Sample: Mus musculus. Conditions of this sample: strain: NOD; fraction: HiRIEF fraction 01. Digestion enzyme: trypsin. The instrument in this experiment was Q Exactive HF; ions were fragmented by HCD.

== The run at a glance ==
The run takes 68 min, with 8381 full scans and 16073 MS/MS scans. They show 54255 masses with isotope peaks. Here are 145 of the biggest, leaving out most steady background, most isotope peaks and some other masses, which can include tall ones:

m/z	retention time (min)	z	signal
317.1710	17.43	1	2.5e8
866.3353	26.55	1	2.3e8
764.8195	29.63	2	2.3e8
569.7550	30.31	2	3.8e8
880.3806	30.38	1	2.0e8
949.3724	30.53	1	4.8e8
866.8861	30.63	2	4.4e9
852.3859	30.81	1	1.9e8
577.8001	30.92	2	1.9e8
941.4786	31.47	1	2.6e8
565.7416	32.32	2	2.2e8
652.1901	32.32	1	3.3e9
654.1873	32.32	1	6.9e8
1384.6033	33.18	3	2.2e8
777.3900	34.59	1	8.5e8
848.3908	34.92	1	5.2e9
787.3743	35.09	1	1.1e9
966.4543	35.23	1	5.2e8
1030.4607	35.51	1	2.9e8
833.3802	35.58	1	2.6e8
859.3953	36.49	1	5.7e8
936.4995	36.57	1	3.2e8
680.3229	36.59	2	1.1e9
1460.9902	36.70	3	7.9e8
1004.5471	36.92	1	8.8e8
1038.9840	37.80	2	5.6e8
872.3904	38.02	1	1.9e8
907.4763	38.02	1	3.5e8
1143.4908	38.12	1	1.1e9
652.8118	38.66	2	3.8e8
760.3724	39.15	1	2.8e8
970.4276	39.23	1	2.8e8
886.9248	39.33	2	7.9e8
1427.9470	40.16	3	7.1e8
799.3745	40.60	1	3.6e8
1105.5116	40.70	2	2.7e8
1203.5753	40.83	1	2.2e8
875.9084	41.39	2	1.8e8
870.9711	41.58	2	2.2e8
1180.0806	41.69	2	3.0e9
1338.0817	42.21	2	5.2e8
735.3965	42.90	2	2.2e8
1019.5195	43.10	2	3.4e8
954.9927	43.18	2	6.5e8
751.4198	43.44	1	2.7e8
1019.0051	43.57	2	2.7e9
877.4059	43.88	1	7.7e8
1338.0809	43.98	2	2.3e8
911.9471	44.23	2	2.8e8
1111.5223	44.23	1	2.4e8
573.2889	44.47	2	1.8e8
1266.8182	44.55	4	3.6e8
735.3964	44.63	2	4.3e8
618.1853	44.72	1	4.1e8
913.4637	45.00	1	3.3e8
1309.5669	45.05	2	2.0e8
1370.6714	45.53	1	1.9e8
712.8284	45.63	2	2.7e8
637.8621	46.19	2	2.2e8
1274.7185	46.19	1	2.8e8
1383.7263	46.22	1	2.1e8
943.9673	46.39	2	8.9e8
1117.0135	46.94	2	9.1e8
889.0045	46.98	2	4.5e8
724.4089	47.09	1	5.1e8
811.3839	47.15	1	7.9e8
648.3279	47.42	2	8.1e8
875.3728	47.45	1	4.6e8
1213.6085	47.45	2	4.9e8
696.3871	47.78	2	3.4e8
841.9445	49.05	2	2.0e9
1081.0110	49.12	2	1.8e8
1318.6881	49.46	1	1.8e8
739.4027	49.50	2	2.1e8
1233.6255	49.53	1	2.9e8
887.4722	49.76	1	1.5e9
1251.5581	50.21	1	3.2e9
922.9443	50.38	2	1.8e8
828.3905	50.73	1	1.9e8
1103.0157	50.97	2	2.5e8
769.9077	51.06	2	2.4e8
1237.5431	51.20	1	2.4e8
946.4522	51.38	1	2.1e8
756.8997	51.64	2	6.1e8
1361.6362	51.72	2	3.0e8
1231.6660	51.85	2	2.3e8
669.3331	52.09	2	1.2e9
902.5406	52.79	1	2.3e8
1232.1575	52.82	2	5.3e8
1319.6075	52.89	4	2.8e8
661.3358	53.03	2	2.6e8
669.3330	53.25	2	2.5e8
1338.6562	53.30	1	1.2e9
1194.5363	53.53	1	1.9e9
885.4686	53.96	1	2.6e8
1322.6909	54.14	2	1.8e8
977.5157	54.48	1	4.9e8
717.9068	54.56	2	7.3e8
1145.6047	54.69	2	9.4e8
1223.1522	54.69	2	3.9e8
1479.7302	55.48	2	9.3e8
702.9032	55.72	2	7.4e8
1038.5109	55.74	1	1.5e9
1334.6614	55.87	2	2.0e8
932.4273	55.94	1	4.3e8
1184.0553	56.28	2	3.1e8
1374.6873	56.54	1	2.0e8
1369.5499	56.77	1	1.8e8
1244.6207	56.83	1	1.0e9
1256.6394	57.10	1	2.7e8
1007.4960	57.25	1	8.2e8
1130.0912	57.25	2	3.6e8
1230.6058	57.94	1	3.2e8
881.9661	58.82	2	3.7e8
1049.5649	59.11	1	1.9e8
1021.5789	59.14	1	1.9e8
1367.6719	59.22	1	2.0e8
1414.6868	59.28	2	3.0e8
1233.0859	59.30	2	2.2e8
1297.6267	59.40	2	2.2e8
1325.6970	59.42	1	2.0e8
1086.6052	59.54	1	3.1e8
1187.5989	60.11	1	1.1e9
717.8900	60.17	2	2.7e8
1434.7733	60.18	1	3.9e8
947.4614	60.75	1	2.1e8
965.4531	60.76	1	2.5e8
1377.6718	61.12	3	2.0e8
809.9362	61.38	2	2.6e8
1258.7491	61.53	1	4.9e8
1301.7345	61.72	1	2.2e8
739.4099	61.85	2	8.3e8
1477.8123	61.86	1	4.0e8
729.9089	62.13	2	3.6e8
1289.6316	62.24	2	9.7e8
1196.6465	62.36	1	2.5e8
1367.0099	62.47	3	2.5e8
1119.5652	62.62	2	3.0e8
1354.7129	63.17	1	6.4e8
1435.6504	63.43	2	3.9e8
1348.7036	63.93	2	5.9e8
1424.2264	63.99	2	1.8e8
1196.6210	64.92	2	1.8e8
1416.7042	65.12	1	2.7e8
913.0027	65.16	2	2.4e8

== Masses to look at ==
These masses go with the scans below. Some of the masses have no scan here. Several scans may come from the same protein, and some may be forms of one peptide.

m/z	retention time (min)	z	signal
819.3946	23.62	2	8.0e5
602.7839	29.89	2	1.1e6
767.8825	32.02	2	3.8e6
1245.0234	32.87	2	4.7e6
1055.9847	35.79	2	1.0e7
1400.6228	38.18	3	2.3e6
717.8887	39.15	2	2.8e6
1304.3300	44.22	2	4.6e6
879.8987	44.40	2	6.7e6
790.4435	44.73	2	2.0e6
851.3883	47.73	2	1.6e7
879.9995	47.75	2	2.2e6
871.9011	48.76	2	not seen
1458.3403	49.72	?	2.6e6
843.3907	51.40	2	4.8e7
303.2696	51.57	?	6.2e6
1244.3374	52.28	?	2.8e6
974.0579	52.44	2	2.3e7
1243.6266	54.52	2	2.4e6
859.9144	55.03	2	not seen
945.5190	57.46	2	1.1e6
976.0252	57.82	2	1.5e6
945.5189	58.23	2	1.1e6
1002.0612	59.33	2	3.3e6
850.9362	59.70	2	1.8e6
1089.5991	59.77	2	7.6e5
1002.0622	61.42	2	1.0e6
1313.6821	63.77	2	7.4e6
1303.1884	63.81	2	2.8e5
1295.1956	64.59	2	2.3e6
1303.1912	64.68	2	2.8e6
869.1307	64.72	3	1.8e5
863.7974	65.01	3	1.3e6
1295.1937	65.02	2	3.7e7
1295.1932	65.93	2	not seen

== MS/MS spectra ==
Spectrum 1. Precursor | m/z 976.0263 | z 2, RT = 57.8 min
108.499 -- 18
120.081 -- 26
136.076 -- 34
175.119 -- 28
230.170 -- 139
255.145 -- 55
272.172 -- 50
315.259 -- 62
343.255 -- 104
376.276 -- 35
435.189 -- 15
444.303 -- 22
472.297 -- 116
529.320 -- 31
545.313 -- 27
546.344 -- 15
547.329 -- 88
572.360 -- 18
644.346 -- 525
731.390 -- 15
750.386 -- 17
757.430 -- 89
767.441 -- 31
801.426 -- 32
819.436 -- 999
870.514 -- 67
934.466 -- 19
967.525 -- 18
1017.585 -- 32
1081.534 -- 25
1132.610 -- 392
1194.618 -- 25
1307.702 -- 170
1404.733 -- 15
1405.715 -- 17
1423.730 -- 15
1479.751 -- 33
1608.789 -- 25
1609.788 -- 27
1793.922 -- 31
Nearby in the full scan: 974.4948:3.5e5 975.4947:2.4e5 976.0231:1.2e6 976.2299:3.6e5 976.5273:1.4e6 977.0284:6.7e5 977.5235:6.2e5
Ions assigned: 120.081 F immonium, 136.076 Y immonium, 175.119 y1, 230.170 tag ion, 255.145 y2-NH3, 272.172 y2, 315.259 a1, 343.255 b1, 435.189 PSSY internal, 444.303 a2, 472.297 b2, 529.320 b3, 644.346 b4, 757.430 b5, 801.426 y7-H2O, 819.436 y7, 870.514 b6, 934.466 y8, 1017.585 b7, 1081.534 y9, 1132.610 b8, 1194.618 y10, 1307.702 y11, 1479.751 y13, 1608.789 y14, 1609.788 y14 M+1
Candidate sequences:
1. [TMT6plex]-IEGN[Deamidated]LIFDPSSYLPR | secure
Source protein: Apolipoprotein B-100 (Apob, E9Q414)

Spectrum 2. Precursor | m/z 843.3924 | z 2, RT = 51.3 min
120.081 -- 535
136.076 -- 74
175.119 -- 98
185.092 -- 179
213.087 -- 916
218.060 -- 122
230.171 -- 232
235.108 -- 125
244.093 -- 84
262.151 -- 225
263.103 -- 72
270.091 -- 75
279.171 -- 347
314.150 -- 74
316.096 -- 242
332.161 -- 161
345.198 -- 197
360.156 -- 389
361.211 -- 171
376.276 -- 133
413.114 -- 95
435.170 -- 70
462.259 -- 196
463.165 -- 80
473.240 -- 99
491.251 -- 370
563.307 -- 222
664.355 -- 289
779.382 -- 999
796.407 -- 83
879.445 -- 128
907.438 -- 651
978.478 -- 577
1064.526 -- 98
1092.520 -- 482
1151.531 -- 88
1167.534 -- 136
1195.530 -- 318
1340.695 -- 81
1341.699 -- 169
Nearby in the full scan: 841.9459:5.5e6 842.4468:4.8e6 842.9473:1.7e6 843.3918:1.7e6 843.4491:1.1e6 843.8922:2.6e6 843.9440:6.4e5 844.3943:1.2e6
Ions assigned: 120.081 F immonium, 185.092 PD-CO internal, 213.087 PD internal, 218.060 NC internal, 230.171 tag ion, 235.108 DF-CO internal, 244.093 DQ internal, 263.103 DF internal, 279.171 y2, 316.096 CPD internal, 360.156 PDF internal, 361.211 b1, 462.259 b2, 463.165 CPDF internal, 473.240 y4-H2O, 491.251 y4, 563.307 b3, 664.355 b4, 779.382 b5, 879.445 a6, 907.438 b6, 978.478 b7, 1064.526 a8, 1092.520 b8, 1167.534 a9, 1195.530 b9
Candidate sequences:
1. [TMT6plex]-MTTTDQANCPDFL | secure
Source protein: Apolipoprotein D (Apod, P51910)

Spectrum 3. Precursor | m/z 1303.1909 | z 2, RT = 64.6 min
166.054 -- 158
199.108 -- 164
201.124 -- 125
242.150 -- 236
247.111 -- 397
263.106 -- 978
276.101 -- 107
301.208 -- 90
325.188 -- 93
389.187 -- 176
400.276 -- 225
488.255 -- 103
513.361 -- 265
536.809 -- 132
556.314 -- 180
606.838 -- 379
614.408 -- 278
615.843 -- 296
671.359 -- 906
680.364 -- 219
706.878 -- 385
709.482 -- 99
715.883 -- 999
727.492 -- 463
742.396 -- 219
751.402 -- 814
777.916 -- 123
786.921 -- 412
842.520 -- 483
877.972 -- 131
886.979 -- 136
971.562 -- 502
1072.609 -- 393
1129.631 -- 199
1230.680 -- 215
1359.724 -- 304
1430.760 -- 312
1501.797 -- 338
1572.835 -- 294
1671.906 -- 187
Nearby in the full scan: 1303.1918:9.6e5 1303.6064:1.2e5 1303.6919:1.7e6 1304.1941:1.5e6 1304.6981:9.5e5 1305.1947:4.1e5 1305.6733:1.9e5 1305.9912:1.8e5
Ions assigned: 201.124 VT internal, 242.150 LQ internal, 247.111 y2, 276.101 QM[Oxidation] internal, 301.208 b1, 389.187 LQM[Oxidation] internal, 400.276 b2, 488.255 VLQM[Oxidation] internal, 513.361 b3, 614.408 b4, 709.482 b5-H2O, 727.492 b5, 842.520 b6, 971.562 b7, 1072.609 b8, 1129.631 b9, 1230.680 b10, 1359.724 b11, 1430.760 b12, 1501.797 b13, 1572.835 b14, 1671.906 b15
Candidate sequences:
1. [TMT6plex]-AVLTIDETGTEAAAVTVLQM[Oxidation]VPM | probable
Source protein: Alpha-1-antitrypsin 1-1 (Serpina1a, P07758)

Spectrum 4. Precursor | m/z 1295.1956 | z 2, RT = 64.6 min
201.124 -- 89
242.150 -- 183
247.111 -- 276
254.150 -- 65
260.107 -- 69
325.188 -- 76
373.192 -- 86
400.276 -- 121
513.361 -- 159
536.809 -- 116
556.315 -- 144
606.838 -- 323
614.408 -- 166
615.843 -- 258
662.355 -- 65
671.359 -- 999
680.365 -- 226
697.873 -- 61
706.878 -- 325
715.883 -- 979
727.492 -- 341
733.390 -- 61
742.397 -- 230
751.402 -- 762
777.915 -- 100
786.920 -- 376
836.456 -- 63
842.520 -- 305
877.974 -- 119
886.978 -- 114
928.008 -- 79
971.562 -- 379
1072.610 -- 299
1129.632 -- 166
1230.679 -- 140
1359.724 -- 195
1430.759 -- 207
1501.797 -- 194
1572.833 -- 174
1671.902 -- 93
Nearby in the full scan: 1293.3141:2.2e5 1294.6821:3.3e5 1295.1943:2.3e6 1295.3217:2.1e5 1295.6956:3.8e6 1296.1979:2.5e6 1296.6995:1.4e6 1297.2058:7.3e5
Against scan 3, the neutral mass is about 15.99 Da lighter. Recurring here: scan 3's b9, b10, b11, b12, b13, b14, b15 and y2.
Ions assigned: 242.150 AAV internal, 247.111 y2, 373.192 LQM internal, 400.276 b2, 513.361 b3, 614.408 b4, 727.492 b5, 842.520 b6, 971.562 b7, 1072.610 b8, 1129.632 b9, 1230.679 b10, 1359.724 b11, 1430.759 b12, 1501.797 b13, 1572.833 b14, 1671.902 b15
Candidate sequences:
1. [TMT6plex]-AVLTIDETGTEAAAVTVLQMVPM | secure
Source protein: Alpha-1-antitrypsin 1-1 (Serpina1a, P07758)

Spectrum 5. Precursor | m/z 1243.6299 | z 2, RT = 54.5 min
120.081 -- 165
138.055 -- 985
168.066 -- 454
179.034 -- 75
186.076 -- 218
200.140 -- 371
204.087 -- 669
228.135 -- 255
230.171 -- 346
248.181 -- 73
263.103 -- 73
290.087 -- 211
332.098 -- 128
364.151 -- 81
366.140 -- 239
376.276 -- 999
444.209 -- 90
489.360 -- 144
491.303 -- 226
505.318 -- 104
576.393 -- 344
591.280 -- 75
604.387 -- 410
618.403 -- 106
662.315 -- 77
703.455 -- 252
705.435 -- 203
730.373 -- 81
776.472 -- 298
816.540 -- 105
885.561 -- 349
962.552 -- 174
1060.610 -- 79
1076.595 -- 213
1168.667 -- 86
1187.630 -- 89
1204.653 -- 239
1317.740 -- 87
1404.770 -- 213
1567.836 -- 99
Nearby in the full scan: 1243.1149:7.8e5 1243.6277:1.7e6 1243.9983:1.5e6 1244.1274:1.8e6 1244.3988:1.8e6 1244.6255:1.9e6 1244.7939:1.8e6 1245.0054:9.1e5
Ions assigned: 120.081 F immonium, 200.140 a2, 228.135 b2, 230.171 tag ion, 263.103 DF internal, 364.151 TDF internal, 376.276 y1, 444.209 b4, 489.360 y2, 576.393 y3, 591.280 b5, 662.315 b6, 705.435 y4, 776.472 y5, 962.552 y6, 1076.595 y7, 1187.630 y8-NH3, 1204.653 y8, 1317.740 y9, 1404.770 y10, 1567.836 y11
Candidate sequences:
1. NITDFAEQYSIQNWAESIK[TMT6plex] | secure
Source protein: Apolipoprotein B-100 (Apob, E9Q414)

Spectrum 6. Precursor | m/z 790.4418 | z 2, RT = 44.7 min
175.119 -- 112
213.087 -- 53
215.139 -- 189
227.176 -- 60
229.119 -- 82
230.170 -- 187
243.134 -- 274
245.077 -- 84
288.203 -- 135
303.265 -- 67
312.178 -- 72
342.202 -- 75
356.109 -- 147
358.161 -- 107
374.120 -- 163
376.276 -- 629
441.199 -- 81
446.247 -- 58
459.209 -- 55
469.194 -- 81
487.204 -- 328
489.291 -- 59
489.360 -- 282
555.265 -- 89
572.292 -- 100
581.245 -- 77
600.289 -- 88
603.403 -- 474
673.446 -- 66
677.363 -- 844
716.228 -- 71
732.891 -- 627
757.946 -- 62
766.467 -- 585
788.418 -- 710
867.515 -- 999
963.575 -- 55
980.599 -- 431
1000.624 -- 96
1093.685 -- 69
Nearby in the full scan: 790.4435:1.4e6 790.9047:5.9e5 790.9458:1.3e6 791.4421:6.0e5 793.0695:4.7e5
Ions assigned: 215.139 a2, 227.176 LL internal, 229.119 DL internal, 230.170 tag ion, 243.134 b2, 245.077 ED internal, 342.202 DLL internal, 356.109 EED-H2O internal, 358.161 EDL internal, 374.120 EED internal, 376.276 y1, 459.209 a4, 469.194 b4-H2O, 487.204 b4, 489.360 y2, 572.292 a5, 600.289 b5, 603.403 y3, 766.467 y4, 867.515 y5, 963.575 y6-NH3, 980.599 y6, 1093.685 y7
Candidate sequences:
1. IEEDLLTYNIK[TMT6plex] | secure
Source protein: Apolipoprotein B-100 (Apob, E9Q414)

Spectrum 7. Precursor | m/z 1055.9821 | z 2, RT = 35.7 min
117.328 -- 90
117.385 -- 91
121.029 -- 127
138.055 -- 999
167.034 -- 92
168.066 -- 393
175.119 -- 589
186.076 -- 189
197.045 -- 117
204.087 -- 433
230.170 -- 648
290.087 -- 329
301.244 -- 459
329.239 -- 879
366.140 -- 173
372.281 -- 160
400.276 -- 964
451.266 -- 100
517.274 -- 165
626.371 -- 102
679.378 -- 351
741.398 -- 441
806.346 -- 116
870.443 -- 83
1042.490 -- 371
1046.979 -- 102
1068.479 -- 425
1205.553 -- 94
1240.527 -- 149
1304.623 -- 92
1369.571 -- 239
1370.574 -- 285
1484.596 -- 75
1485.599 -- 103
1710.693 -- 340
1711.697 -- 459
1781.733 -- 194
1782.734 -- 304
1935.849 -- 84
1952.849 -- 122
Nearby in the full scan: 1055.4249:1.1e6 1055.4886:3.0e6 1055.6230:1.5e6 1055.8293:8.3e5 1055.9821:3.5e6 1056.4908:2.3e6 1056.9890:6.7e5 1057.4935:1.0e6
Ions assigned: 175.119 y1, 230.170 tag ion, 301.244 a1, 329.239 b1, 372.281 a2, 400.276 b2, 517.274 y4, 626.371 b4, 741.398 b5, 806.346 y6, 870.443 b6, 1042.490 b8, 1046.979 parent-NH3(2+), 1068.479 y8, 1205.553 b9, 1240.527 y10, 1304.623 b10, 1369.571 y11, 1370.574 y11 M+1, 1484.596 y12, 1485.599 y12 M+1, 1710.693 y14, 1711.697 y14 M+1, 1781.733 y15, 1782.734 y15 M+1, 1935.849 b15
Candidate sequences:
1. [TMT6plex]-VAPEDEGDYVC[Carbamidomethyl]EVQDR with an M+1 precursor | secure
Source protein: Vascular endothelial growth factor receptor 3 (Flt4, P35917)

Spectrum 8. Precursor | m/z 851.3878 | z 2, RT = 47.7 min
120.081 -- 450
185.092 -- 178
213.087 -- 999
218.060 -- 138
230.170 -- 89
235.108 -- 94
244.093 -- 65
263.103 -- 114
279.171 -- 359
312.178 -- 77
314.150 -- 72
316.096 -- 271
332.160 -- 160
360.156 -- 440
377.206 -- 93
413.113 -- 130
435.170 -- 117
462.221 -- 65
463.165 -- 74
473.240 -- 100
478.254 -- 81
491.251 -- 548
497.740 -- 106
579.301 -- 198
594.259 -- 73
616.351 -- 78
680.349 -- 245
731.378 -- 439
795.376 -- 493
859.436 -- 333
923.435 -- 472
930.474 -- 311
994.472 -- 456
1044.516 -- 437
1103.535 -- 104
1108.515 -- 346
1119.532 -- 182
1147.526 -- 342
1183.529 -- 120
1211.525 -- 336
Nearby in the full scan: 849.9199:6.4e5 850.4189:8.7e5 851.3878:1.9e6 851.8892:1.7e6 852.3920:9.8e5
Compared with scan 2, the neutral mass is about 15.99 Da heavier. Shared peaks include that scan's y2 and y4. Shifted by that mass: scan 2's b1 to 377.206, b2 to 478.254, b3 to 579.301, b4 to 680.349, b5 to 795.376.
Ions assigned: 120.081 F immonium, 185.092 PD-CO internal, 213.087 PD internal, 218.060 NC internal, 230.170 tag ion, 235.108 DF-CO internal, 244.093 DQ internal, 263.103 DF internal, 279.171 y2, 316.096 CPD internal, 360.156 PDF internal, 377.206 b1, 463.165 CPDF internal, 473.240 y4-H2O, 478.254 b2, 491.251 y4, 579.301 b3, 594.259 y5, 616.351 b4-CH4SO, 680.349 b4, 731.378 b5-CH4SO, 795.376 b5, 859.436 b6-CH4SO, 923.435 b6, 930.474 b7-CH4SO, 994.472 b7, 1044.516 b8-CH4SO, 1108.515 b8, 1147.526 b9-CH4SO, 1183.529 a9, 1211.525 b9
Candidate sequences:
1. [TMT6plex]-M[Oxidation]TTTDQANCPDFL | secure
Source protein: Apolipoprotein D (Apod, P51910)

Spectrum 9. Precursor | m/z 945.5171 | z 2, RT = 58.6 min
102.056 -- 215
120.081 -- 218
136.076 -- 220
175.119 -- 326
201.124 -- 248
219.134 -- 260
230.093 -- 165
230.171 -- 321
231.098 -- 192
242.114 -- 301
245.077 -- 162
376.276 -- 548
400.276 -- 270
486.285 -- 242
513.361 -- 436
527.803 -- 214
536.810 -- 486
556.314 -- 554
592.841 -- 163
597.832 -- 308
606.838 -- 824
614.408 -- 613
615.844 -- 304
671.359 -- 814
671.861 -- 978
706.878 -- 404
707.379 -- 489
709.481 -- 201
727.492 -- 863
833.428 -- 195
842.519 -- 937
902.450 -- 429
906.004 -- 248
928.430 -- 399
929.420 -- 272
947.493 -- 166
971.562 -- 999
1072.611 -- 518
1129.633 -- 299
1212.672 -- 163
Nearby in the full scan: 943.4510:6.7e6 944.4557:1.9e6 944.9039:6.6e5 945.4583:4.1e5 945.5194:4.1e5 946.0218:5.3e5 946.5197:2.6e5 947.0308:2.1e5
Against scan 4, the neutral mass is about 699.36 Da lighter. The peaks in common include that scan's b2, b3, b4, b5, b6, b7, b8 and b9.
Ions assigned: 102.056 E immonium, 201.124 y2-H2O, 219.134 y2, 230.171 tag ion, 400.276 b2, 513.361 b3, 614.408 b4, 709.481 b5-H2O, 727.492 b5, 842.519 b6, 971.562 b7, 1072.611 b8, 1129.633 b9, 1212.672 b10-H2O
Candidate sequences:
1. [TMT6plex]-AVLTIDETGTEAAAVTV | secure
Source protein: Alpha-1-antitrypsin 1-1 (Serpina1a, P07758) (or a close relative)

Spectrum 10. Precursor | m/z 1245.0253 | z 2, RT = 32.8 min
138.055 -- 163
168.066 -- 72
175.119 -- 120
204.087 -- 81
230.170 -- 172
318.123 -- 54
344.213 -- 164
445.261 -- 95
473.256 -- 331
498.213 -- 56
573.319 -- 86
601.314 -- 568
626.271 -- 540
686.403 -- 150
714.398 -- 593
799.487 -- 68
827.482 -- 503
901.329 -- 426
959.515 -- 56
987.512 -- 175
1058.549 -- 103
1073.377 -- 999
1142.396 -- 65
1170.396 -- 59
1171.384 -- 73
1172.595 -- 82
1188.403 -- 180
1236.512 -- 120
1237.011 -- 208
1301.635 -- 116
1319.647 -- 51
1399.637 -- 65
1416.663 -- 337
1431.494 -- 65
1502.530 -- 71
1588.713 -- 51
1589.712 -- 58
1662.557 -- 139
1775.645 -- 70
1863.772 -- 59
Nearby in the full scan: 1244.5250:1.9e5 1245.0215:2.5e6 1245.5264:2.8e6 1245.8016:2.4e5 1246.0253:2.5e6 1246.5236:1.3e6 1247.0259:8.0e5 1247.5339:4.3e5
Ions assigned: 175.119 y1, 230.170 tag ion, 318.123 y2-NH3, 344.213 b1, 445.261 a2, 473.256 b2, 498.213 y3, 573.319 a3, 601.314 b3, 626.271 y4, 686.403 a4, 714.398 b4, 799.487 a5, 827.482 b5, 901.329 y6, 959.515 a6, 987.512 b6, 1058.549 b7, 1073.377 y8, 1170.396 y9-H2O, 1171.384 y9-NH3, 1172.595 b8, 1188.403 y9, 1236.512 parent-NH3(2+), 1237.011 parent-NH3(2+) M+1, 1301.635 b9, 1399.637 b10-NH3, 1416.663 b10, 1431.494 y11, 1502.530 y12, 1588.713 b12, 1589.712 b12 M+1, 1662.557 y13, 1775.645 y14, 1863.772 b14
Candidate sequences:
1. [TMT6plex]-NEQLIC[Carbamidomethyl]ANEN[Deamidated]GDC[Carbamidomethyl]DQYC[Carbamidomethyl]R | secure
Source protein: Coagulation factor VII (F7, P70375)

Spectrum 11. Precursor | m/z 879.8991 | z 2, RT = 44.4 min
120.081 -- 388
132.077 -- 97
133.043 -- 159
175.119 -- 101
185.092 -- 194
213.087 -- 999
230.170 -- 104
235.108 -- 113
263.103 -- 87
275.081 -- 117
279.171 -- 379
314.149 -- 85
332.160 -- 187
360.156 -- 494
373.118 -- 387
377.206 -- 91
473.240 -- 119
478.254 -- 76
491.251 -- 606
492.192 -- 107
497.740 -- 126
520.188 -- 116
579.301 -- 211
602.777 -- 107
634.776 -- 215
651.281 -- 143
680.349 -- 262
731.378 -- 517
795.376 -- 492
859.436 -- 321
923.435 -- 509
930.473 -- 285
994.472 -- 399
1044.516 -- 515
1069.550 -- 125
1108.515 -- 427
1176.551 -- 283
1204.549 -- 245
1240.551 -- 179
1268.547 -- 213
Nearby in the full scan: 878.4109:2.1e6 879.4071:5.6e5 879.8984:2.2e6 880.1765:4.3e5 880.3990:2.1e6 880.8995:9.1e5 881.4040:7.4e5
Against scan 8, the neutral mass is about 57.02 Da heavier. The peaks in common include that scan's b3, b4, b5, b6, b7, b8, y2 and y4. Shifted by that mass: that scan's b9 to 1268.547, y5 to 651.281.
Ions assigned: 120.081 F immonium, 133.043 C(cam) immonium, 185.092 PD-CO internal, 213.087 PD internal, 230.170 tag ion, 235.108 DF-CO internal, 263.103 DF internal, 275.081 NC[Carbamidomethyl] internal, 279.171 y2, 360.156 PDF internal, 373.118 C[Carbamidomethyl]PD internal, 377.206 b1, 473.240 y4-H2O, 478.254 b2, 491.251 y4, 520.188 C[Carbamidomethyl]PDF internal, 579.301 b3, 651.281 y5, 680.349 b4, 731.378 b5-CH4SO, 795.376 b5, 859.436 b6-CH4SO, 923.435 b6, 930.473 b7-CH4SO, 994.472 b7, 1044.516 b8-CH4SO, 1108.515 b8, 1204.549 b9-CH4SO, 1240.551 a9, 1268.547 b9
Candidate sequences:
1. [TMT6plex]-M[Oxidation]TTTDQANC[Carbamidomethyl]PDFL | secure
Source protein: Apolipoprotein D (Apod, P51910)

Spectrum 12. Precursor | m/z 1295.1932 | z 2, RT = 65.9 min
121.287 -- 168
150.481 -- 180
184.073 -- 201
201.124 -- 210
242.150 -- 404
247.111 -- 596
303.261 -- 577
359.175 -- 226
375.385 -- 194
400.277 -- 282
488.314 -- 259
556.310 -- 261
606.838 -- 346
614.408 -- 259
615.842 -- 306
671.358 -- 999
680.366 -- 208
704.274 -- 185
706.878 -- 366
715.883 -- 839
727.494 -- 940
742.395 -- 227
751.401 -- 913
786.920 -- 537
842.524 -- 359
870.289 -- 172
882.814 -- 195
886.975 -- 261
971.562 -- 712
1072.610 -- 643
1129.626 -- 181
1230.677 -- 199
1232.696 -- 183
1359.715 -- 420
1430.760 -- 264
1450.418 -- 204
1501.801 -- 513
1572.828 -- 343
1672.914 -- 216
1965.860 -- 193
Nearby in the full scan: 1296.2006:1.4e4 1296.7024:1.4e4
Same precursor as scan 4. Recurring here: that scan's b8, b9, b10, b11, b12, b13, b14 and y2.
Ions assigned: 242.150 AAV internal, 247.111 y2, 359.175 QMV internal, 400.277 b2, 614.408 b4, 727.494 b5, 842.524 b6, 971.562 b7, 1072.610 b8, 1129.626 b9, 1230.677 b10, 1359.715 b11, 1430.760 b12, 1501.801 b13, 1572.828 b14
Candidate sequences:
1. [TMT6plex]-AVLTIDETGTEAAAVTVLQMVPM | secure
Source protein: Alpha-1-antitrypsin 1-1 (Serpina1a, P07758)

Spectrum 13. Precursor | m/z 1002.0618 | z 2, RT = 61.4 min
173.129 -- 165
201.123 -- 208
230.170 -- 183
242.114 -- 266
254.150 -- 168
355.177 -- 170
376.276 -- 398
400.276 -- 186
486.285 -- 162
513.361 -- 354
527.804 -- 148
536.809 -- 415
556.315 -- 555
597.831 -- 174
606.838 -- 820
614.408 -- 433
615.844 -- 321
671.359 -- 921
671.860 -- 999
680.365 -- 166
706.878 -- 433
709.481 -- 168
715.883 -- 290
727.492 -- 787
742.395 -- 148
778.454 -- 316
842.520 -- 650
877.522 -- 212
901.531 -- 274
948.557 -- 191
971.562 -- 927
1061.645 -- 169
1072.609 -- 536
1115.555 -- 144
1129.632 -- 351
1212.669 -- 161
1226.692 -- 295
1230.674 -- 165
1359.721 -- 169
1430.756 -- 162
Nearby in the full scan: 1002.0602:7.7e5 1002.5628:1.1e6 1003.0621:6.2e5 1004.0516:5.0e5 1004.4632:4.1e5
Compared with scan 9, the neutral mass is about 113.09 Da heavier. The peaks in common include that scan's b2, b3, b4, b5, b6, b7, b8 and b9.
Ions assigned: 230.170 tag ion, 400.276 b2, 513.361 b3, 614.408 b4, 709.481 b5-H2O, 727.492 b5, 842.520 b6, 971.562 b7, 1072.609 b8, 1129.632 b9, 1212.669 b10-H2O, 1230.674 b10, 1359.721 b11, 1430.756 b12
Candidate sequences:
1. [TMT6plex]-AVLTIDETGTEAAAVTVL | secure
Source protein: Alpha-1-antitrypsin 1-1 (Serpina1a, P07758) (or a close relative)

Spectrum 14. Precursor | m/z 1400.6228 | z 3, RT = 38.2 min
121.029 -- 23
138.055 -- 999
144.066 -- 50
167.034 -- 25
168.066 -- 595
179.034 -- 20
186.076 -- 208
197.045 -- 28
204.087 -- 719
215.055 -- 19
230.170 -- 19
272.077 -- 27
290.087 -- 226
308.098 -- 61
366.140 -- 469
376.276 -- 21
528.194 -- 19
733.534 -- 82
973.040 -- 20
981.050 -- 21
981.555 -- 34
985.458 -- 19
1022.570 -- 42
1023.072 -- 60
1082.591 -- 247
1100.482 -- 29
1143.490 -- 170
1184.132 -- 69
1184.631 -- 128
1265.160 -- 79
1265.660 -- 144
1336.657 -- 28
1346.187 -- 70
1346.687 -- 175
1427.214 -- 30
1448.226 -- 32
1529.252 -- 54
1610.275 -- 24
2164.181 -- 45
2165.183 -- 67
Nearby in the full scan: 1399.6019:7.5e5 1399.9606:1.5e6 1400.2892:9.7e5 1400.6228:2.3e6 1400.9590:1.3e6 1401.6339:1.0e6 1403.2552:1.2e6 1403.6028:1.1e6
Ions assigned: 138.055 ox HexNAc fragment, 144.066 ox HexNAc fragment, 168.066 ox HexNAc-2H2O, 186.076 ox HexNAc-H2O, 204.087 ox HexNAc, 230.170 tag ion, 290.087 ox NeuGc-H2O, 308.098 ox NeuGc, 366.140 ox HexHexNAc, 376.276 y1, 528.194 ox Hex2HexNAc, 733.534 y2, 981.050 Y0(2+), 981.555 Y0(2+) M+1, 1082.591 Y1(2+), 1184.132 Y2(2+), 1184.631 Y2(2+) M+1, 1265.160 Y3(2+), 1265.660 Y3(2+) M+1, 1346.187 Y4(2+), 1346.687 Y4(2+) M+1, 1427.214 Y5(2+), 2164.181 Y1, 2165.183 Y1 M+1
Candidate sequences:
1. [TMT6plex]-EGN[Glycan:HexNAc4Hex5NeuGc2]FTSTFDK[TMT6plex]K[TMT6plex] with an M+2 precursor | probable
Source protein: Protein Z-dependent protease inhibitor (Serpina10, Q8R121)

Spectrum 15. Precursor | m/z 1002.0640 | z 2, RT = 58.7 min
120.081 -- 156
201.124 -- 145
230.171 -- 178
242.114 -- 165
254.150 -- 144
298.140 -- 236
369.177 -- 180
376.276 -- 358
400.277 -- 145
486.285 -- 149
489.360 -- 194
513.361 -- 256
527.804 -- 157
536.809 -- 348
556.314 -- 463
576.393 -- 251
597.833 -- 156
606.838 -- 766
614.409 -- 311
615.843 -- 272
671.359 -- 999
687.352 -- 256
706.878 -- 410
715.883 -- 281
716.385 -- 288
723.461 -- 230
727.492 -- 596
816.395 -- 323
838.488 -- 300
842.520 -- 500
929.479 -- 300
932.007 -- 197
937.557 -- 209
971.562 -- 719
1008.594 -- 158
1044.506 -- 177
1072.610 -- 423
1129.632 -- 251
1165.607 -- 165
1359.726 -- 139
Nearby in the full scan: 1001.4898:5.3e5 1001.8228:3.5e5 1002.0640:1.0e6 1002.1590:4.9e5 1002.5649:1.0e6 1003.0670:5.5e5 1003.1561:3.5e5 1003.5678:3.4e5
Same precursor as scan 13, but 3 min earlier. Shared peaks include scan 13's b3, b4, b5, b6, b7, b8, b9 and b11.
Ions assigned: 230.171 tag ion, 400.277 b2, 513.361 b3, 614.409 b4, 727.492 b5, 842.520 b6, 971.562 b7, 1072.610 b8, 1129.632 b9, 1359.726 b11
Candidate sequences:
1. [TMT6plex]-AVLTIDETGTEAAAVTVL | secure
Source protein: Alpha-1-antitrypsin 1-1 (Serpina1a, P07758) (or a close relative)

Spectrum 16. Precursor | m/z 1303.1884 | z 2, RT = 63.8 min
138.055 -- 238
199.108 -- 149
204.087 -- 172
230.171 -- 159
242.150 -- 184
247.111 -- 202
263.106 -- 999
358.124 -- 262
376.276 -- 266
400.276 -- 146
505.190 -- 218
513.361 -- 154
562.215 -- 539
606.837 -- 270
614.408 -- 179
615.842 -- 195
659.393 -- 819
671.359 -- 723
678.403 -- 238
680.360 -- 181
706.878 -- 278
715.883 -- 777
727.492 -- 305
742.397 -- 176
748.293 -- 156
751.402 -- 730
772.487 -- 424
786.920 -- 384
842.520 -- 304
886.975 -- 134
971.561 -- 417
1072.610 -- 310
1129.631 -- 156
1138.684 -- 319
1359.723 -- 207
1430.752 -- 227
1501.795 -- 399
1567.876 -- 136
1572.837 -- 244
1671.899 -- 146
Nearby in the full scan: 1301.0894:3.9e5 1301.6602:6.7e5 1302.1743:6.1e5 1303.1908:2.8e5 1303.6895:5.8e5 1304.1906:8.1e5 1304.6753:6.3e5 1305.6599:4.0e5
Same precursor as scan 3. Recurring here: that scan's b8, b9, b11, b12, b13, b14, b15 and y2.
Ions assigned: 230.171 tag ion, 242.150 AAV internal, 247.111 y2, 400.276 b2, 513.361 b3, 614.408 b4, 727.492 b5, 842.520 b6, 971.561 b7, 1072.610 b8, 1129.631 b9, 1359.723 b11, 1430.752 b12, 1501.795 b13, 1572.837 b14, 1671.899 b15
Candidate sequences:
1. [TMT6plex]-AVLTIDETGTEAAAVTVLQM[Oxidation]VPM | probable
2. [TMT6plex]-AVLTIDETGTEAAAVTVLQMVP[Oxidation]M | outside chance
These differ only in where the modification sits.
Source protein: Alpha-1-antitrypsin 1-1 (Serpina1a, P07758)

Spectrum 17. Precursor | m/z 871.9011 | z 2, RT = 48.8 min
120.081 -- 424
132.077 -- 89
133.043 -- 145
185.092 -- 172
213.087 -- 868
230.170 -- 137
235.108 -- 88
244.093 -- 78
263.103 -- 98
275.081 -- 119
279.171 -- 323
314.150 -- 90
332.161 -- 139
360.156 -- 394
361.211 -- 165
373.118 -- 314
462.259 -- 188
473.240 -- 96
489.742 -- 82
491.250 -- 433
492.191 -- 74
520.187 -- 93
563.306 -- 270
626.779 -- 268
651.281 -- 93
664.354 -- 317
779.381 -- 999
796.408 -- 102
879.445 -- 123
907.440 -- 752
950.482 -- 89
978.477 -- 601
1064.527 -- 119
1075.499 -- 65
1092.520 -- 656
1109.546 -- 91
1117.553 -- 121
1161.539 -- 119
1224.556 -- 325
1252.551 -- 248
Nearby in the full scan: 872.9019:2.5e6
Relative to scan 2, this peptide measures about 57.02 Da heavier. Recurring here: that scan's b3, b4, b5, b6, b7, b8, y2 and y4. Shifted by that mass: scan 2's b9 to 1252.551.
Ions assigned: 120.081 F immonium, 133.043 C(cam) immonium, 185.092 PD-CO internal, 213.087 PD internal, 230.170 tag ion, 235.108 DF-CO internal, 244.093 DQ internal, 263.103 DF internal, 275.081 NC[Carbamidomethyl] internal, 279.171 y2, 360.156 PDF internal, 361.211 b1, 373.118 C[Carbamidomethyl]PD internal, 462.259 b2, 473.240 y4-H2O, 491.250 y4, 520.187 C[Carbamidomethyl]PDF internal, 563.306 b3, 651.281 y5, 664.354 b4, 779.381 b5, 879.445 a6, 907.440 b6, 950.482 a7, 978.477 b7, 1064.527 a8, 1075.499 b8-NH3, 1092.520 b8, 1224.556 a9, 1252.551 b9
Candidate sequences:
1. [TMT6plex]-MTTTDQANC[Carbamidomethyl]PDFL | secure
Source protein: Apolipoprotein D (Apod, P51910)

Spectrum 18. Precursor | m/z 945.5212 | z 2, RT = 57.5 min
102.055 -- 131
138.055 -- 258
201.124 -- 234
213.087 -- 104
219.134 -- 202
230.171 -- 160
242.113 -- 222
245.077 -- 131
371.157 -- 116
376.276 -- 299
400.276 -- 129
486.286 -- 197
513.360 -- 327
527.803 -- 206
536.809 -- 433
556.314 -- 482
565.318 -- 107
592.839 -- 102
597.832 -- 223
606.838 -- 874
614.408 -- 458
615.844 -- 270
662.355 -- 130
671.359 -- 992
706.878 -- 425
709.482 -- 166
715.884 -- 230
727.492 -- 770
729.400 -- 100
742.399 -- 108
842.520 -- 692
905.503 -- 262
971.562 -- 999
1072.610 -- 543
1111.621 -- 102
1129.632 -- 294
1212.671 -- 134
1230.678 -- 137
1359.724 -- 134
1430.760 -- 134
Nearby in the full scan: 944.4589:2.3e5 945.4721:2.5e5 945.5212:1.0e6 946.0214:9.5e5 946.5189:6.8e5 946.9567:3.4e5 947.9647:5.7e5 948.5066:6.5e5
Same precursor as scan 9. The peaks in common include scan 9's b3, b4, b5, b6, b7, b8, b9 and y2.
Ions assigned: 102.055 E immonium, 201.124 y2-H2O, 219.134 y2, 230.171 tag ion, 245.077 DE internal, 400.276 b2, 513.360 b3, 614.408 b4, 709.482 b5-H2O, 727.492 b5, 842.520 b6, 971.562 b7, 1072.610 b8, 1111.621 b9-H2O, 1129.632 b9, 1212.671 b10-H2O, 1230.678 b10, 1359.724 b11, 1430.760 b12
Candidate sequences:
1. [TMT6plex]-AVLTIDETGTEAAAVTV | secure
Source protein: Alpha-1-antitrypsin 1-1 (Serpina1a, P07758) (or a close relative)

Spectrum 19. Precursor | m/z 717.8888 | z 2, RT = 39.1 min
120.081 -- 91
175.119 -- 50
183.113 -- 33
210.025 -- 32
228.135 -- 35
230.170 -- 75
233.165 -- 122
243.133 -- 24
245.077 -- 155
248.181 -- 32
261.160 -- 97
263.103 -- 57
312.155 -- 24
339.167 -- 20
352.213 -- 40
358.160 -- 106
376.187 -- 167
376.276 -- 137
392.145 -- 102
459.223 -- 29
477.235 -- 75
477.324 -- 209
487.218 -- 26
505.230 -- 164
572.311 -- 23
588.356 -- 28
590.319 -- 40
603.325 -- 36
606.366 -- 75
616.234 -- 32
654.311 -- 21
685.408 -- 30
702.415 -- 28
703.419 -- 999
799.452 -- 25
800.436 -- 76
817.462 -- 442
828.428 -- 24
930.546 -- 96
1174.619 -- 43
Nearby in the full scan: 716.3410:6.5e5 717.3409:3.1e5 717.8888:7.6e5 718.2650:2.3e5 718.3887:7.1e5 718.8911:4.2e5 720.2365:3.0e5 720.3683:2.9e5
Ions assigned: 120.081 F immonium, 228.135 IN internal, 230.170 tag ion, 233.165 a2, 243.133 EI internal, 245.077 DE internal, 261.160 b2, 263.103 FD internal, 358.160 DEI internal, 376.187 b3, 376.276 y1, 392.145 FDE internal, 477.235 a4, 477.324 y2, 487.218 b4-H2O, 505.230 b4, 588.356 y3-H2O, 606.366 y3, 685.408 y4-H2O, 703.419 y4, 799.452 y5-H2O, 800.436 y5-NH3, 817.462 y5, 930.546 y6, 1174.619 y8
Candidate sequences:
1. LFDEINPETK[TMT6plex] | secure
Source protein: Protein Z-dependent protease inhibitor (Serpina10, Q8R121)

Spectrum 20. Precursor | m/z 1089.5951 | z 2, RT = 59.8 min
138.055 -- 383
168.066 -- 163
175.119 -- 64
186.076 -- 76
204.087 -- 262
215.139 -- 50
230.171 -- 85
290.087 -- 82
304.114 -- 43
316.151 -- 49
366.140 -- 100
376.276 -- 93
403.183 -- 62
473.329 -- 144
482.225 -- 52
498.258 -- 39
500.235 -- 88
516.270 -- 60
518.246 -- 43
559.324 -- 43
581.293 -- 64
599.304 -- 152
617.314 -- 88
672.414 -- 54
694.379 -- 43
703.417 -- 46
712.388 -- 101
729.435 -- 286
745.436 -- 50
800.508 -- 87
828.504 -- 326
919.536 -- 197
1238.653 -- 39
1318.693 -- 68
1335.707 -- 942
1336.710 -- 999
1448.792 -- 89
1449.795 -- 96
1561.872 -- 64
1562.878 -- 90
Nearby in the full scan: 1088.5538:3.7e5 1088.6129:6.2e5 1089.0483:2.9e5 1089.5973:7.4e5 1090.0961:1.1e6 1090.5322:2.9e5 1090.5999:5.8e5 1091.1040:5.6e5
Ions assigned: 175.119 y1, 215.139 b2, 304.114 SSE internal, 316.151 SEV internal, 403.183 SSEV internal, 500.235 b5-H2O, 518.246 b5, 599.304 b6-H2O, 617.314 b6, 712.388 b7-H2O, 919.536 y8, 1238.653 y11, 1335.707 y12, 1336.710 y12 M+1, 1448.792 y13, 1449.795 y13 M+1, 1561.872 y14, 1562.878 y14 M+1
Candidate sequences:
1. TLSSEVLIPGFDVNFGTILR | probable
Source protein: Apolipoprotein B-100 (Apob, E9Q414)

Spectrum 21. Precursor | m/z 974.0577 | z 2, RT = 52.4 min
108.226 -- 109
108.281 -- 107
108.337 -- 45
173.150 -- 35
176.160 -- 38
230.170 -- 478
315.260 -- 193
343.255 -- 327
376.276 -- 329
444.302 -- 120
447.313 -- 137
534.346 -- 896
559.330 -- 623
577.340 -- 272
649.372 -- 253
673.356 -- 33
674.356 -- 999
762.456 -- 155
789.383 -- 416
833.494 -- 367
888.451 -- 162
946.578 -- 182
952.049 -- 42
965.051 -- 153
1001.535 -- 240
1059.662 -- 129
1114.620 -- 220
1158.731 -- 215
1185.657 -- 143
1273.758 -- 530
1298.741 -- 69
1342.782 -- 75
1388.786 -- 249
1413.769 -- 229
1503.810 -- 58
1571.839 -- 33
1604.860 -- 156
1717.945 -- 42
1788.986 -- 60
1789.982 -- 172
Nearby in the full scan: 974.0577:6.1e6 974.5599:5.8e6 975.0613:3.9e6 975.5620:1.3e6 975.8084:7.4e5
Ions assigned: 230.170 tag ion, 315.260 a1, 343.255 b1, 376.276 y1, 444.302 b2, 447.313 y2, 534.346 y3, 559.330 b3, 649.372 y4, 674.356 b4, 762.456 y5, 789.383 b5, 833.494 y6, 888.451 b6, 946.578 y7, 965.051 parent-H2O(2+), 1001.535 b7, 1059.662 y8, 1114.620 b8, 1158.731 y9, 1185.657 b9, 1273.758 y10, 1298.741 b10, 1388.786 y11, 1413.769 b11, 1503.810 y12, 1571.839 b13, 1604.860 y13
Candidate sequences:
1. [TMT6plex]-ITDN[Deamidated]DVLIAIDSAK[TMT6plex] | secure
Source protein: Apolipoprotein B-100 (Apob, E9Q414)

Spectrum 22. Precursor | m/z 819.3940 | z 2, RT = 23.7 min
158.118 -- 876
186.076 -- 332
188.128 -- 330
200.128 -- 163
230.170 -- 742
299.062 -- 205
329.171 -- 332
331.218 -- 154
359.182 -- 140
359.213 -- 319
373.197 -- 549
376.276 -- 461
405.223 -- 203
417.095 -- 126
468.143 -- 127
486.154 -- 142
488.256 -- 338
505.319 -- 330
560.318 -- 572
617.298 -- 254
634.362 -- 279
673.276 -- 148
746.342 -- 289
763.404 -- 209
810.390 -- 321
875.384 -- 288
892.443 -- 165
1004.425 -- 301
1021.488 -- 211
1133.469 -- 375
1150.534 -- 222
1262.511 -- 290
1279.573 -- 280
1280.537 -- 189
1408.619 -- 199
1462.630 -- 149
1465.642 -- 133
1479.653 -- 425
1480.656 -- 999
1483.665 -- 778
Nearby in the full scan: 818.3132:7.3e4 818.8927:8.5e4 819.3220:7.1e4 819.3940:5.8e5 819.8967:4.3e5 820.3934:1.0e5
Ions assigned: 230.170 tag ion, 331.218 a1, 359.213 b1, 373.197 y4-H2O(2+), 376.276 y1, 488.256 b2, 505.319 y2, 617.298 b3, 634.362 y3, 746.342 b4, 763.404 y4, 810.390 parent-H2O(2+), 875.384 b5, 892.443 y5, 1004.425 b6, 1021.488 y6, 1133.469 b7, 1150.534 y7, 1262.511 b8, 1279.573 y8
Candidate sequences:
1. [TMT6plex]-EEEEEEEEK[TMT6plex] | secure
Source protein: Protein Z-dependent protease inhibitor (Serpina10, Q8R121) (or a close relative)

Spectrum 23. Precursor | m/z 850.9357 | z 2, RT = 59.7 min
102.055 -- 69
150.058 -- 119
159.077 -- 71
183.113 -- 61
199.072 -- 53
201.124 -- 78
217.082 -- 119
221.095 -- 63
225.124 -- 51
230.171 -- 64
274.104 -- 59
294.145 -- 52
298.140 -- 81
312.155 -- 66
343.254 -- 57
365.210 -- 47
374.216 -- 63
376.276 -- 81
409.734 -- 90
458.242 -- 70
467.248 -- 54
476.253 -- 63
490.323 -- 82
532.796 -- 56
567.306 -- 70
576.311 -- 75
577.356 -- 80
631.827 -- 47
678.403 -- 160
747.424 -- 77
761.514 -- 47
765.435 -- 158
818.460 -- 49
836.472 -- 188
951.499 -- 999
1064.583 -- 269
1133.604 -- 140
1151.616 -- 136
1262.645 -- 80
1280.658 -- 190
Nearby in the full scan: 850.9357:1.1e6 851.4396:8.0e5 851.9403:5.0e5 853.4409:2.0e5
Ions assigned: 102.055 E immonium, 150.058 y1, 159.077 SA internal, 183.113 LS-H2O internal, 199.072 SE-H2O internal, 201.124 LS internal, 217.082 SE internal, 221.095 y2, 230.171 tag ion, 274.104 SAD internal, 343.254 b1, 490.323 b2, 577.356 b3, 678.403 b4, 747.424 b5-H2O, 765.435 b5, 818.460 b6-H2O, 836.472 b6, 951.499 b7, 1064.583 b8, 1133.604 b9-H2O, 1151.616 b9, 1262.645 b10-H2O, 1280.658 b10
Candidate sequences:
1. [TMT6plex]-LFSTSADLSELSAM | secure
Source protein: Protein Z-dependent protease inhibitor (Serpina10, Q8R121)

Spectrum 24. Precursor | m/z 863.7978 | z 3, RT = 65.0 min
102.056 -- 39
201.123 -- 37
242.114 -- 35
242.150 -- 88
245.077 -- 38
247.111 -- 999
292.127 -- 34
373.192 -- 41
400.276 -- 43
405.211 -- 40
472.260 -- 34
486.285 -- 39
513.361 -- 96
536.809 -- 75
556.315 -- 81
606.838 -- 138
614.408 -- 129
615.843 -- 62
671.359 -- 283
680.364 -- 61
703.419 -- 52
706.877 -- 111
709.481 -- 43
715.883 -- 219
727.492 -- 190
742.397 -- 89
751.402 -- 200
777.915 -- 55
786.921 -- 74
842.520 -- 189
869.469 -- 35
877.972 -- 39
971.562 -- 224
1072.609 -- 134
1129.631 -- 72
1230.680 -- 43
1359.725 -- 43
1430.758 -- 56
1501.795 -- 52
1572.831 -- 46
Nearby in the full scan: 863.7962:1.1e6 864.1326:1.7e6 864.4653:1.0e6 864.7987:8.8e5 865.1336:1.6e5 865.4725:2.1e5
The same neutral mass as scan 12, in a different charge state. The peaks in common include that scan's b8, b9, b10, b11, b12, b13, b14 and y2.
Ions assigned: 102.056 E immonium, 201.123 VT internal, 242.150 LQ internal, 245.077 DE internal, 247.111 y2, 373.192 LQM internal, 400.276 b2, 472.260 VLQM internal, 513.361 b3, 614.408 b4, 709.481 b5-H2O, 727.492 b5, 842.520 b6, 971.562 b7, 1072.609 b8, 1129.631 b9, 1230.680 b10, 1359.725 b11, 1430.758 b12, 1501.795 b13, 1572.831 b14
Candidate sequences:
1. [TMT6plex]-AVLTIDETGTEAAAVTVLQMVPM | secure
Source protein: Alpha-1-antitrypsin 1-1 (Serpina1a, P07758)

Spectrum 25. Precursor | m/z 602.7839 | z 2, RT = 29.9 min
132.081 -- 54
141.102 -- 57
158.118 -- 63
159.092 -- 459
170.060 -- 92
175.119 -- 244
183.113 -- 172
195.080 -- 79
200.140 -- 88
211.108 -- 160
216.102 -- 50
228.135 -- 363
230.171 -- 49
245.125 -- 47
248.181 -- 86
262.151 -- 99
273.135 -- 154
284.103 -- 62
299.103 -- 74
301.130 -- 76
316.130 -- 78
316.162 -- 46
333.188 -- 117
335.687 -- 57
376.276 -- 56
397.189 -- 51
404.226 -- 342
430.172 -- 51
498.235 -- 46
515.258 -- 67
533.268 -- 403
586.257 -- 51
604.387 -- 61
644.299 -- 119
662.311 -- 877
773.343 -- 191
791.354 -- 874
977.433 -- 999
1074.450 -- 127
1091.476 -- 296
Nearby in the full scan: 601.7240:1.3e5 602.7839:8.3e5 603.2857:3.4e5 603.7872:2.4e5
Ions assigned: 159.092 W immonium, 175.119 y1, 200.140 a2, 211.108 b2-NH3, 228.135 b2, 245.125 y2-NH3, 262.151 y2, 273.135 NW-CO internal, 301.130 NW internal, 316.130 WE internal, 316.162 y3-NH3, 333.188 y3, 397.189 b3-NH3, 404.226 y4, 430.172 NWE internal, 515.258 y5-H2O, 533.268 y5, 644.299 y6-H2O, 662.311 y6, 773.343 y7-H2O, 791.354 y7, 977.433 y8, 1074.450 y9-NH3, 1091.476 y9
Candidate sequences:
1. INWEEEAASR | secure
Source protein: Apolipoprotein B-100 (Apob, E9Q414)

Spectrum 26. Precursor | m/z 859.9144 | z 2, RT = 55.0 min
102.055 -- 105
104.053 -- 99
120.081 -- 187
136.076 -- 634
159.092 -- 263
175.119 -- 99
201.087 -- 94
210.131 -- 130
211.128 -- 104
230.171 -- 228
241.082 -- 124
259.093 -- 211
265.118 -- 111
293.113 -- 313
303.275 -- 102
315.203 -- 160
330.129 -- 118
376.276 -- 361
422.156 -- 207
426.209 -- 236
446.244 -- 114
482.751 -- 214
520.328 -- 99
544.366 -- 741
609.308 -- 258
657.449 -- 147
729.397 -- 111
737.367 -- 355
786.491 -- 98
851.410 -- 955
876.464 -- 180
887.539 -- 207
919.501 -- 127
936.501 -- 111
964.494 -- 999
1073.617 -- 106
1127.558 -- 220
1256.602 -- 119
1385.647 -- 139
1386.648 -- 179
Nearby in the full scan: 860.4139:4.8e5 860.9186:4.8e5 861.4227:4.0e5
Ions assigned: 102.055 E immonium, 104.053 M immonium, 136.076 Y immonium, 230.171 tag ion, 241.082 EE-H2O internal, 259.093 EE internal, 265.118 TY internal, 293.113 YE internal, 422.156 YEE internal, 446.244 b2, 609.308 b3, 737.367 b4, 851.410 b5, 936.501 a6, 964.494 b6, 1127.558 b7, 1256.602 b8, 1385.647 b9, 1386.648 b9 M+1
Candidate sequences:
1. [TMT6plex]-DTYQNLYEEMLA | secure
Source protein: Apolipoprotein B-100 (Apob, E9Q414)

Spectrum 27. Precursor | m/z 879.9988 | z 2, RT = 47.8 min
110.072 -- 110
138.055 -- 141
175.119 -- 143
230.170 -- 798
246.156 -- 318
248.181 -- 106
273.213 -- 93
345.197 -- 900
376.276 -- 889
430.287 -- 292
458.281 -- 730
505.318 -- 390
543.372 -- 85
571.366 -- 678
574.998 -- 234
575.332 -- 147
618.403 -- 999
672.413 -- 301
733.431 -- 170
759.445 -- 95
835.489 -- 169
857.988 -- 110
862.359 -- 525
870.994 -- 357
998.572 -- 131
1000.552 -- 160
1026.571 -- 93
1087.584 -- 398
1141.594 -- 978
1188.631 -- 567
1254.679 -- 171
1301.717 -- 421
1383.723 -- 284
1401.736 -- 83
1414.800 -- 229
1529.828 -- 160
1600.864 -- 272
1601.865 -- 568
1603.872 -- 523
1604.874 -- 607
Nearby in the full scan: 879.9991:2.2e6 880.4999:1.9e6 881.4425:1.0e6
Ions assigned: 230.170 tag ion, 345.197 b1, 376.276 y1, 430.287 a2, 458.281 b2, 505.318 y2, 543.372 a3, 571.366 b3, 618.403 y3, 672.413 b4, 733.431 y4, 759.445 b5, 870.994 parent-H2O(2+), 998.572 a8, 1000.552 y7, 1026.571 b8, 1087.584 y8, 1141.594 b9, 1188.631 y9, 1254.679 b10, 1301.717 y10, 1383.723 b11, 1414.800 y11
Candidate sequences:
1. [TMT6plex]-DILTSN[Ammonia-loss]GIDIEK[TMT6plex] | favoured
Source protein: Apolipoprotein D (Apod, P51910), if the peptide is right

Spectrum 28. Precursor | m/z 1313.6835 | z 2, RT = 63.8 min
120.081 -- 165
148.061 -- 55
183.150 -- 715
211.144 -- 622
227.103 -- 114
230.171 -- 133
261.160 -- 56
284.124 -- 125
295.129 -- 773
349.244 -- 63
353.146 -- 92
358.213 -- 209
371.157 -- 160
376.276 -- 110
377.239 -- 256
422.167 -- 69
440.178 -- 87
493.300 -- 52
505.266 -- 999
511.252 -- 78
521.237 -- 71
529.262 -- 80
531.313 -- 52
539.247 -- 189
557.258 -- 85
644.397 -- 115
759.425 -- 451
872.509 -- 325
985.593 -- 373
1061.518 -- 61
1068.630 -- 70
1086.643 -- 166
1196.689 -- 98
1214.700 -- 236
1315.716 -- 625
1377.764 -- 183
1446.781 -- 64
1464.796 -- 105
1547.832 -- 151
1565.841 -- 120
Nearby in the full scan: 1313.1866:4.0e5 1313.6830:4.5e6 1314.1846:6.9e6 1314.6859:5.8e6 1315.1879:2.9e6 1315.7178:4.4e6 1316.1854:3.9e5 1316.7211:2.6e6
Ions assigned: 120.081 F immonium, 148.061 y1, 183.150 PI-CO internal, 211.144 PI internal, 227.103 PE internal, 230.171 tag ion, 261.160 IF internal, 284.124 PEG internal, 295.129 y2, 349.244 a1, 358.213 PIF internal, 371.157 PEGS internal, 377.239 b1, 505.266 y4, 531.313 b3, 557.258 PEGSSV internal, 644.397 b4, 759.425 b5, 872.509 b6, 985.593 b7, 1061.518 y10, 1068.630 b8-H2O, 1086.643 b8, 1196.689 b9-H2O, 1214.700 b9, 1377.764 b10, 1446.781 b11-H2O, 1464.796 b11, 1547.832 b12-H2O, 1565.841 b12
Candidate sequences:
1. [TMT6plex]-FPGIDLLTQYSTPEGSSVPIFE | secure
Source protein: Apolipoprotein B-100 (Apob, E9Q414)

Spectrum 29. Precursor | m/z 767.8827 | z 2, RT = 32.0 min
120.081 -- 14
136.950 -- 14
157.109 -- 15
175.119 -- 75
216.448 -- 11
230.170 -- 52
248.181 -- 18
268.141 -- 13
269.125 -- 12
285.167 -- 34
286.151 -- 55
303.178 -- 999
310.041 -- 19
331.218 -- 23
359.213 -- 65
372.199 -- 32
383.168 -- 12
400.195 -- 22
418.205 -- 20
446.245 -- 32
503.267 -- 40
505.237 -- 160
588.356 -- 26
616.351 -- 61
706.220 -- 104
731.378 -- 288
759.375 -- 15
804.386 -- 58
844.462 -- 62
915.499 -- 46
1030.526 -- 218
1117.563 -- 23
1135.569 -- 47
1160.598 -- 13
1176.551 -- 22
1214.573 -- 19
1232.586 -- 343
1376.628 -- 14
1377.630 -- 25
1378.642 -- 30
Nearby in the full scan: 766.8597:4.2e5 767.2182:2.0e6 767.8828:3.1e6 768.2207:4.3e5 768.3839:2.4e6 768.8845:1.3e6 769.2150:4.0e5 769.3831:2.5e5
Ions assigned: 157.109 y1-H2O, 175.119 y1, 230.170 tag ion, 285.167 y2-H2O, 286.151 y2-NH3, 303.178 y2, 331.218 a1, 359.213 b1, 400.195 y3-H2O, 418.205 y3, 446.245 b2, 503.267 b3, 505.237 y4, 588.356 a4, 616.351 b4, 731.378 b5, 759.375 parent-NH3(2+), 804.386 y7, 844.462 b6, 915.499 b7, 1030.526 b8, 1117.563 b9, 1176.551 y11, 1214.573 b10-H2O, 1232.586 b10
Candidate sequences:
1. [TMT6plex]-ESGIDLADSN[Deamidated]QR | secure
Source protein: Vascular endothelial growth factor receptor 3 (Flt4, P35917)

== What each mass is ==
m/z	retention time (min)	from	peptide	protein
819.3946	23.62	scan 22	[TMT6plex]-EEEEEEEEK[TMT6plex]	Serpina10 (or a close relative)
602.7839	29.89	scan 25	INWEEEAASR	Apob
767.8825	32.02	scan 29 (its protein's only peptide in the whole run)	[TMT6plex]-ESGIDLADSN[Deamidated]QR	Flt4 (rests on one peptide)
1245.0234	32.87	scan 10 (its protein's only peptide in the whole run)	[TMT6plex]-NEQLIC[Carbamidomethyl]ANEN[Deamidated]GDC[Carbamidomethyl]DQYC[Carbamidomethyl]R	F7 (rests on one peptide)
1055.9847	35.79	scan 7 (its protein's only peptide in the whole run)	[TMT6plex]-VAPEDEGDYVC[Carbamidomethyl]EVQDR with an M+1 precursor	Flt4 (rests on one peptide)
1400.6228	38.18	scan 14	[TMT6plex]-EGN[Glycan:HexNAc4Hex5NeuGc2]FTSTFDK[TMT6plex]K[TMT6plex] with an M+2 precursor	Serpina10
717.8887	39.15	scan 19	LFDEINPETK[TMT6plex]	Serpina10
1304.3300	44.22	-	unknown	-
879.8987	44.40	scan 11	[TMT6plex]-M[Oxidation]TTTDQANC[Carbamidomethyl]PDFL	Apod
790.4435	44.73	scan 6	IEEDLLTYNIK[TMT6plex]	Apob
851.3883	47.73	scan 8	[TMT6plex]-M[Oxidation]TTTDQANCPDFL	Apod
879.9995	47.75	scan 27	[TMT6plex]-DILTSN[Ammonia-loss]GIDIEK[TMT6plex] (uncertain)	Apod, if the peptide is right
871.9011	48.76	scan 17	[TMT6plex]-MTTTDQANC[Carbamidomethyl]PDFL	Apod
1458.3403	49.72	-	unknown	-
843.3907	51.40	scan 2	[TMT6plex]-MTTTDQANCPDFL	Apod
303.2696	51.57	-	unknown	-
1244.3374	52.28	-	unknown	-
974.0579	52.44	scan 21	[TMT6plex]-ITDN[Deamidated]DVLIAIDSAK[TMT6plex]	Apob
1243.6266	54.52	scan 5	NITDFAEQYSIQNWAESIK[TMT6plex]	Apob
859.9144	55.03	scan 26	[TMT6plex]-DTYQNLYEEMLA	Apob
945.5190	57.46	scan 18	[TMT6plex]-AVLTIDETGTEAAAVTV	Serpina1a (or a close relative)
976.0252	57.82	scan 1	[TMT6plex]-IEGN[Deamidated]LIFDPSSYLPR	Apob
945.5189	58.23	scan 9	[TMT6plex]-AVLTIDETGTEAAAVTV	Serpina1a (or a close relative)
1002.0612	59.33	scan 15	[TMT6plex]-AVLTIDETGTEAAAVTVL	Serpina1a (or a close relative)
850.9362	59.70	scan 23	[TMT6plex]-LFSTSADLSELSAM	Serpina10
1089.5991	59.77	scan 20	TLSSEVLIPGFDVNFGTILR	Apob
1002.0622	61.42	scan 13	[TMT6plex]-AVLTIDETGTEAAAVTVL	Serpina1a (or a close relative)
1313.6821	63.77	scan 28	[TMT6plex]-FPGIDLLTQYSTPEGSSVPIFE	Apob
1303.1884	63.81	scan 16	[TMT6plex]-AVLTIDETGTEAAAVTVLQM[Oxidation]VPM (site uncertain)	Serpina1a
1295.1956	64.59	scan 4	[TMT6plex]-AVLTIDETGTEAAAVTVLQMVPM	Serpina1a
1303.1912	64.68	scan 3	[TMT6plex]-AVLTIDETGTEAAAVTVLQM[Oxidation]VPM	Serpina1a
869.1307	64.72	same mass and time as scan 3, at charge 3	[TMT6plex]-AVLTIDETGTEAAAVTVLQM[Oxidation]VPM	Serpina1a
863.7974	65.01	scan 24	[TMT6plex]-AVLTIDETGTEAAAVTVLQMVPM	Serpina1a
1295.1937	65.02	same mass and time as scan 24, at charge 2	[TMT6plex]-AVLTIDETGTEAAAVTVLQMVPM	Serpina1a
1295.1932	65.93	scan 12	[TMT6plex]-AVLTIDETGTEAAAVTVLQMVPM	Serpina1a

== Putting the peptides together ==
- Scans 1, 5, 6, 20, 21, 25, 26 and 28: 8 peptides of Apolipoprotein B-100 (Apob, E9Q414). These scans cover residues 655-669, 1059-1078, 2150-2163, 2554-2572, 3756-3777, 3901-3911, 4021-4030 and 4090-4101 of its 4505 residues.
- Scans 3, 4, 9, 12, 13, 15, 16, 18 and 24: 3 peptides of Alpha-1-antitrypsin 1-1 (Serpina1a, P07758). These scans cover residues 355-377 of its 413 residues. 2 of the peptides could also come from a close relative.
- Scans 7 and 29: 2 peptides of Vascular endothelial growth factor receptor 3 (Flt4, P35917). These scans cover residues 643-658 and 721-732 of its 1363 residues.
- Scans 14, 19, 22 and 23: 4 peptides of Protein Z-dependent protease inhibitor (Serpina10, Q8R121). These scans cover residues 55-63, 224-233, 276-286 and 364-377 of its 448 residues. 1 of the peptides could also come from a close relative.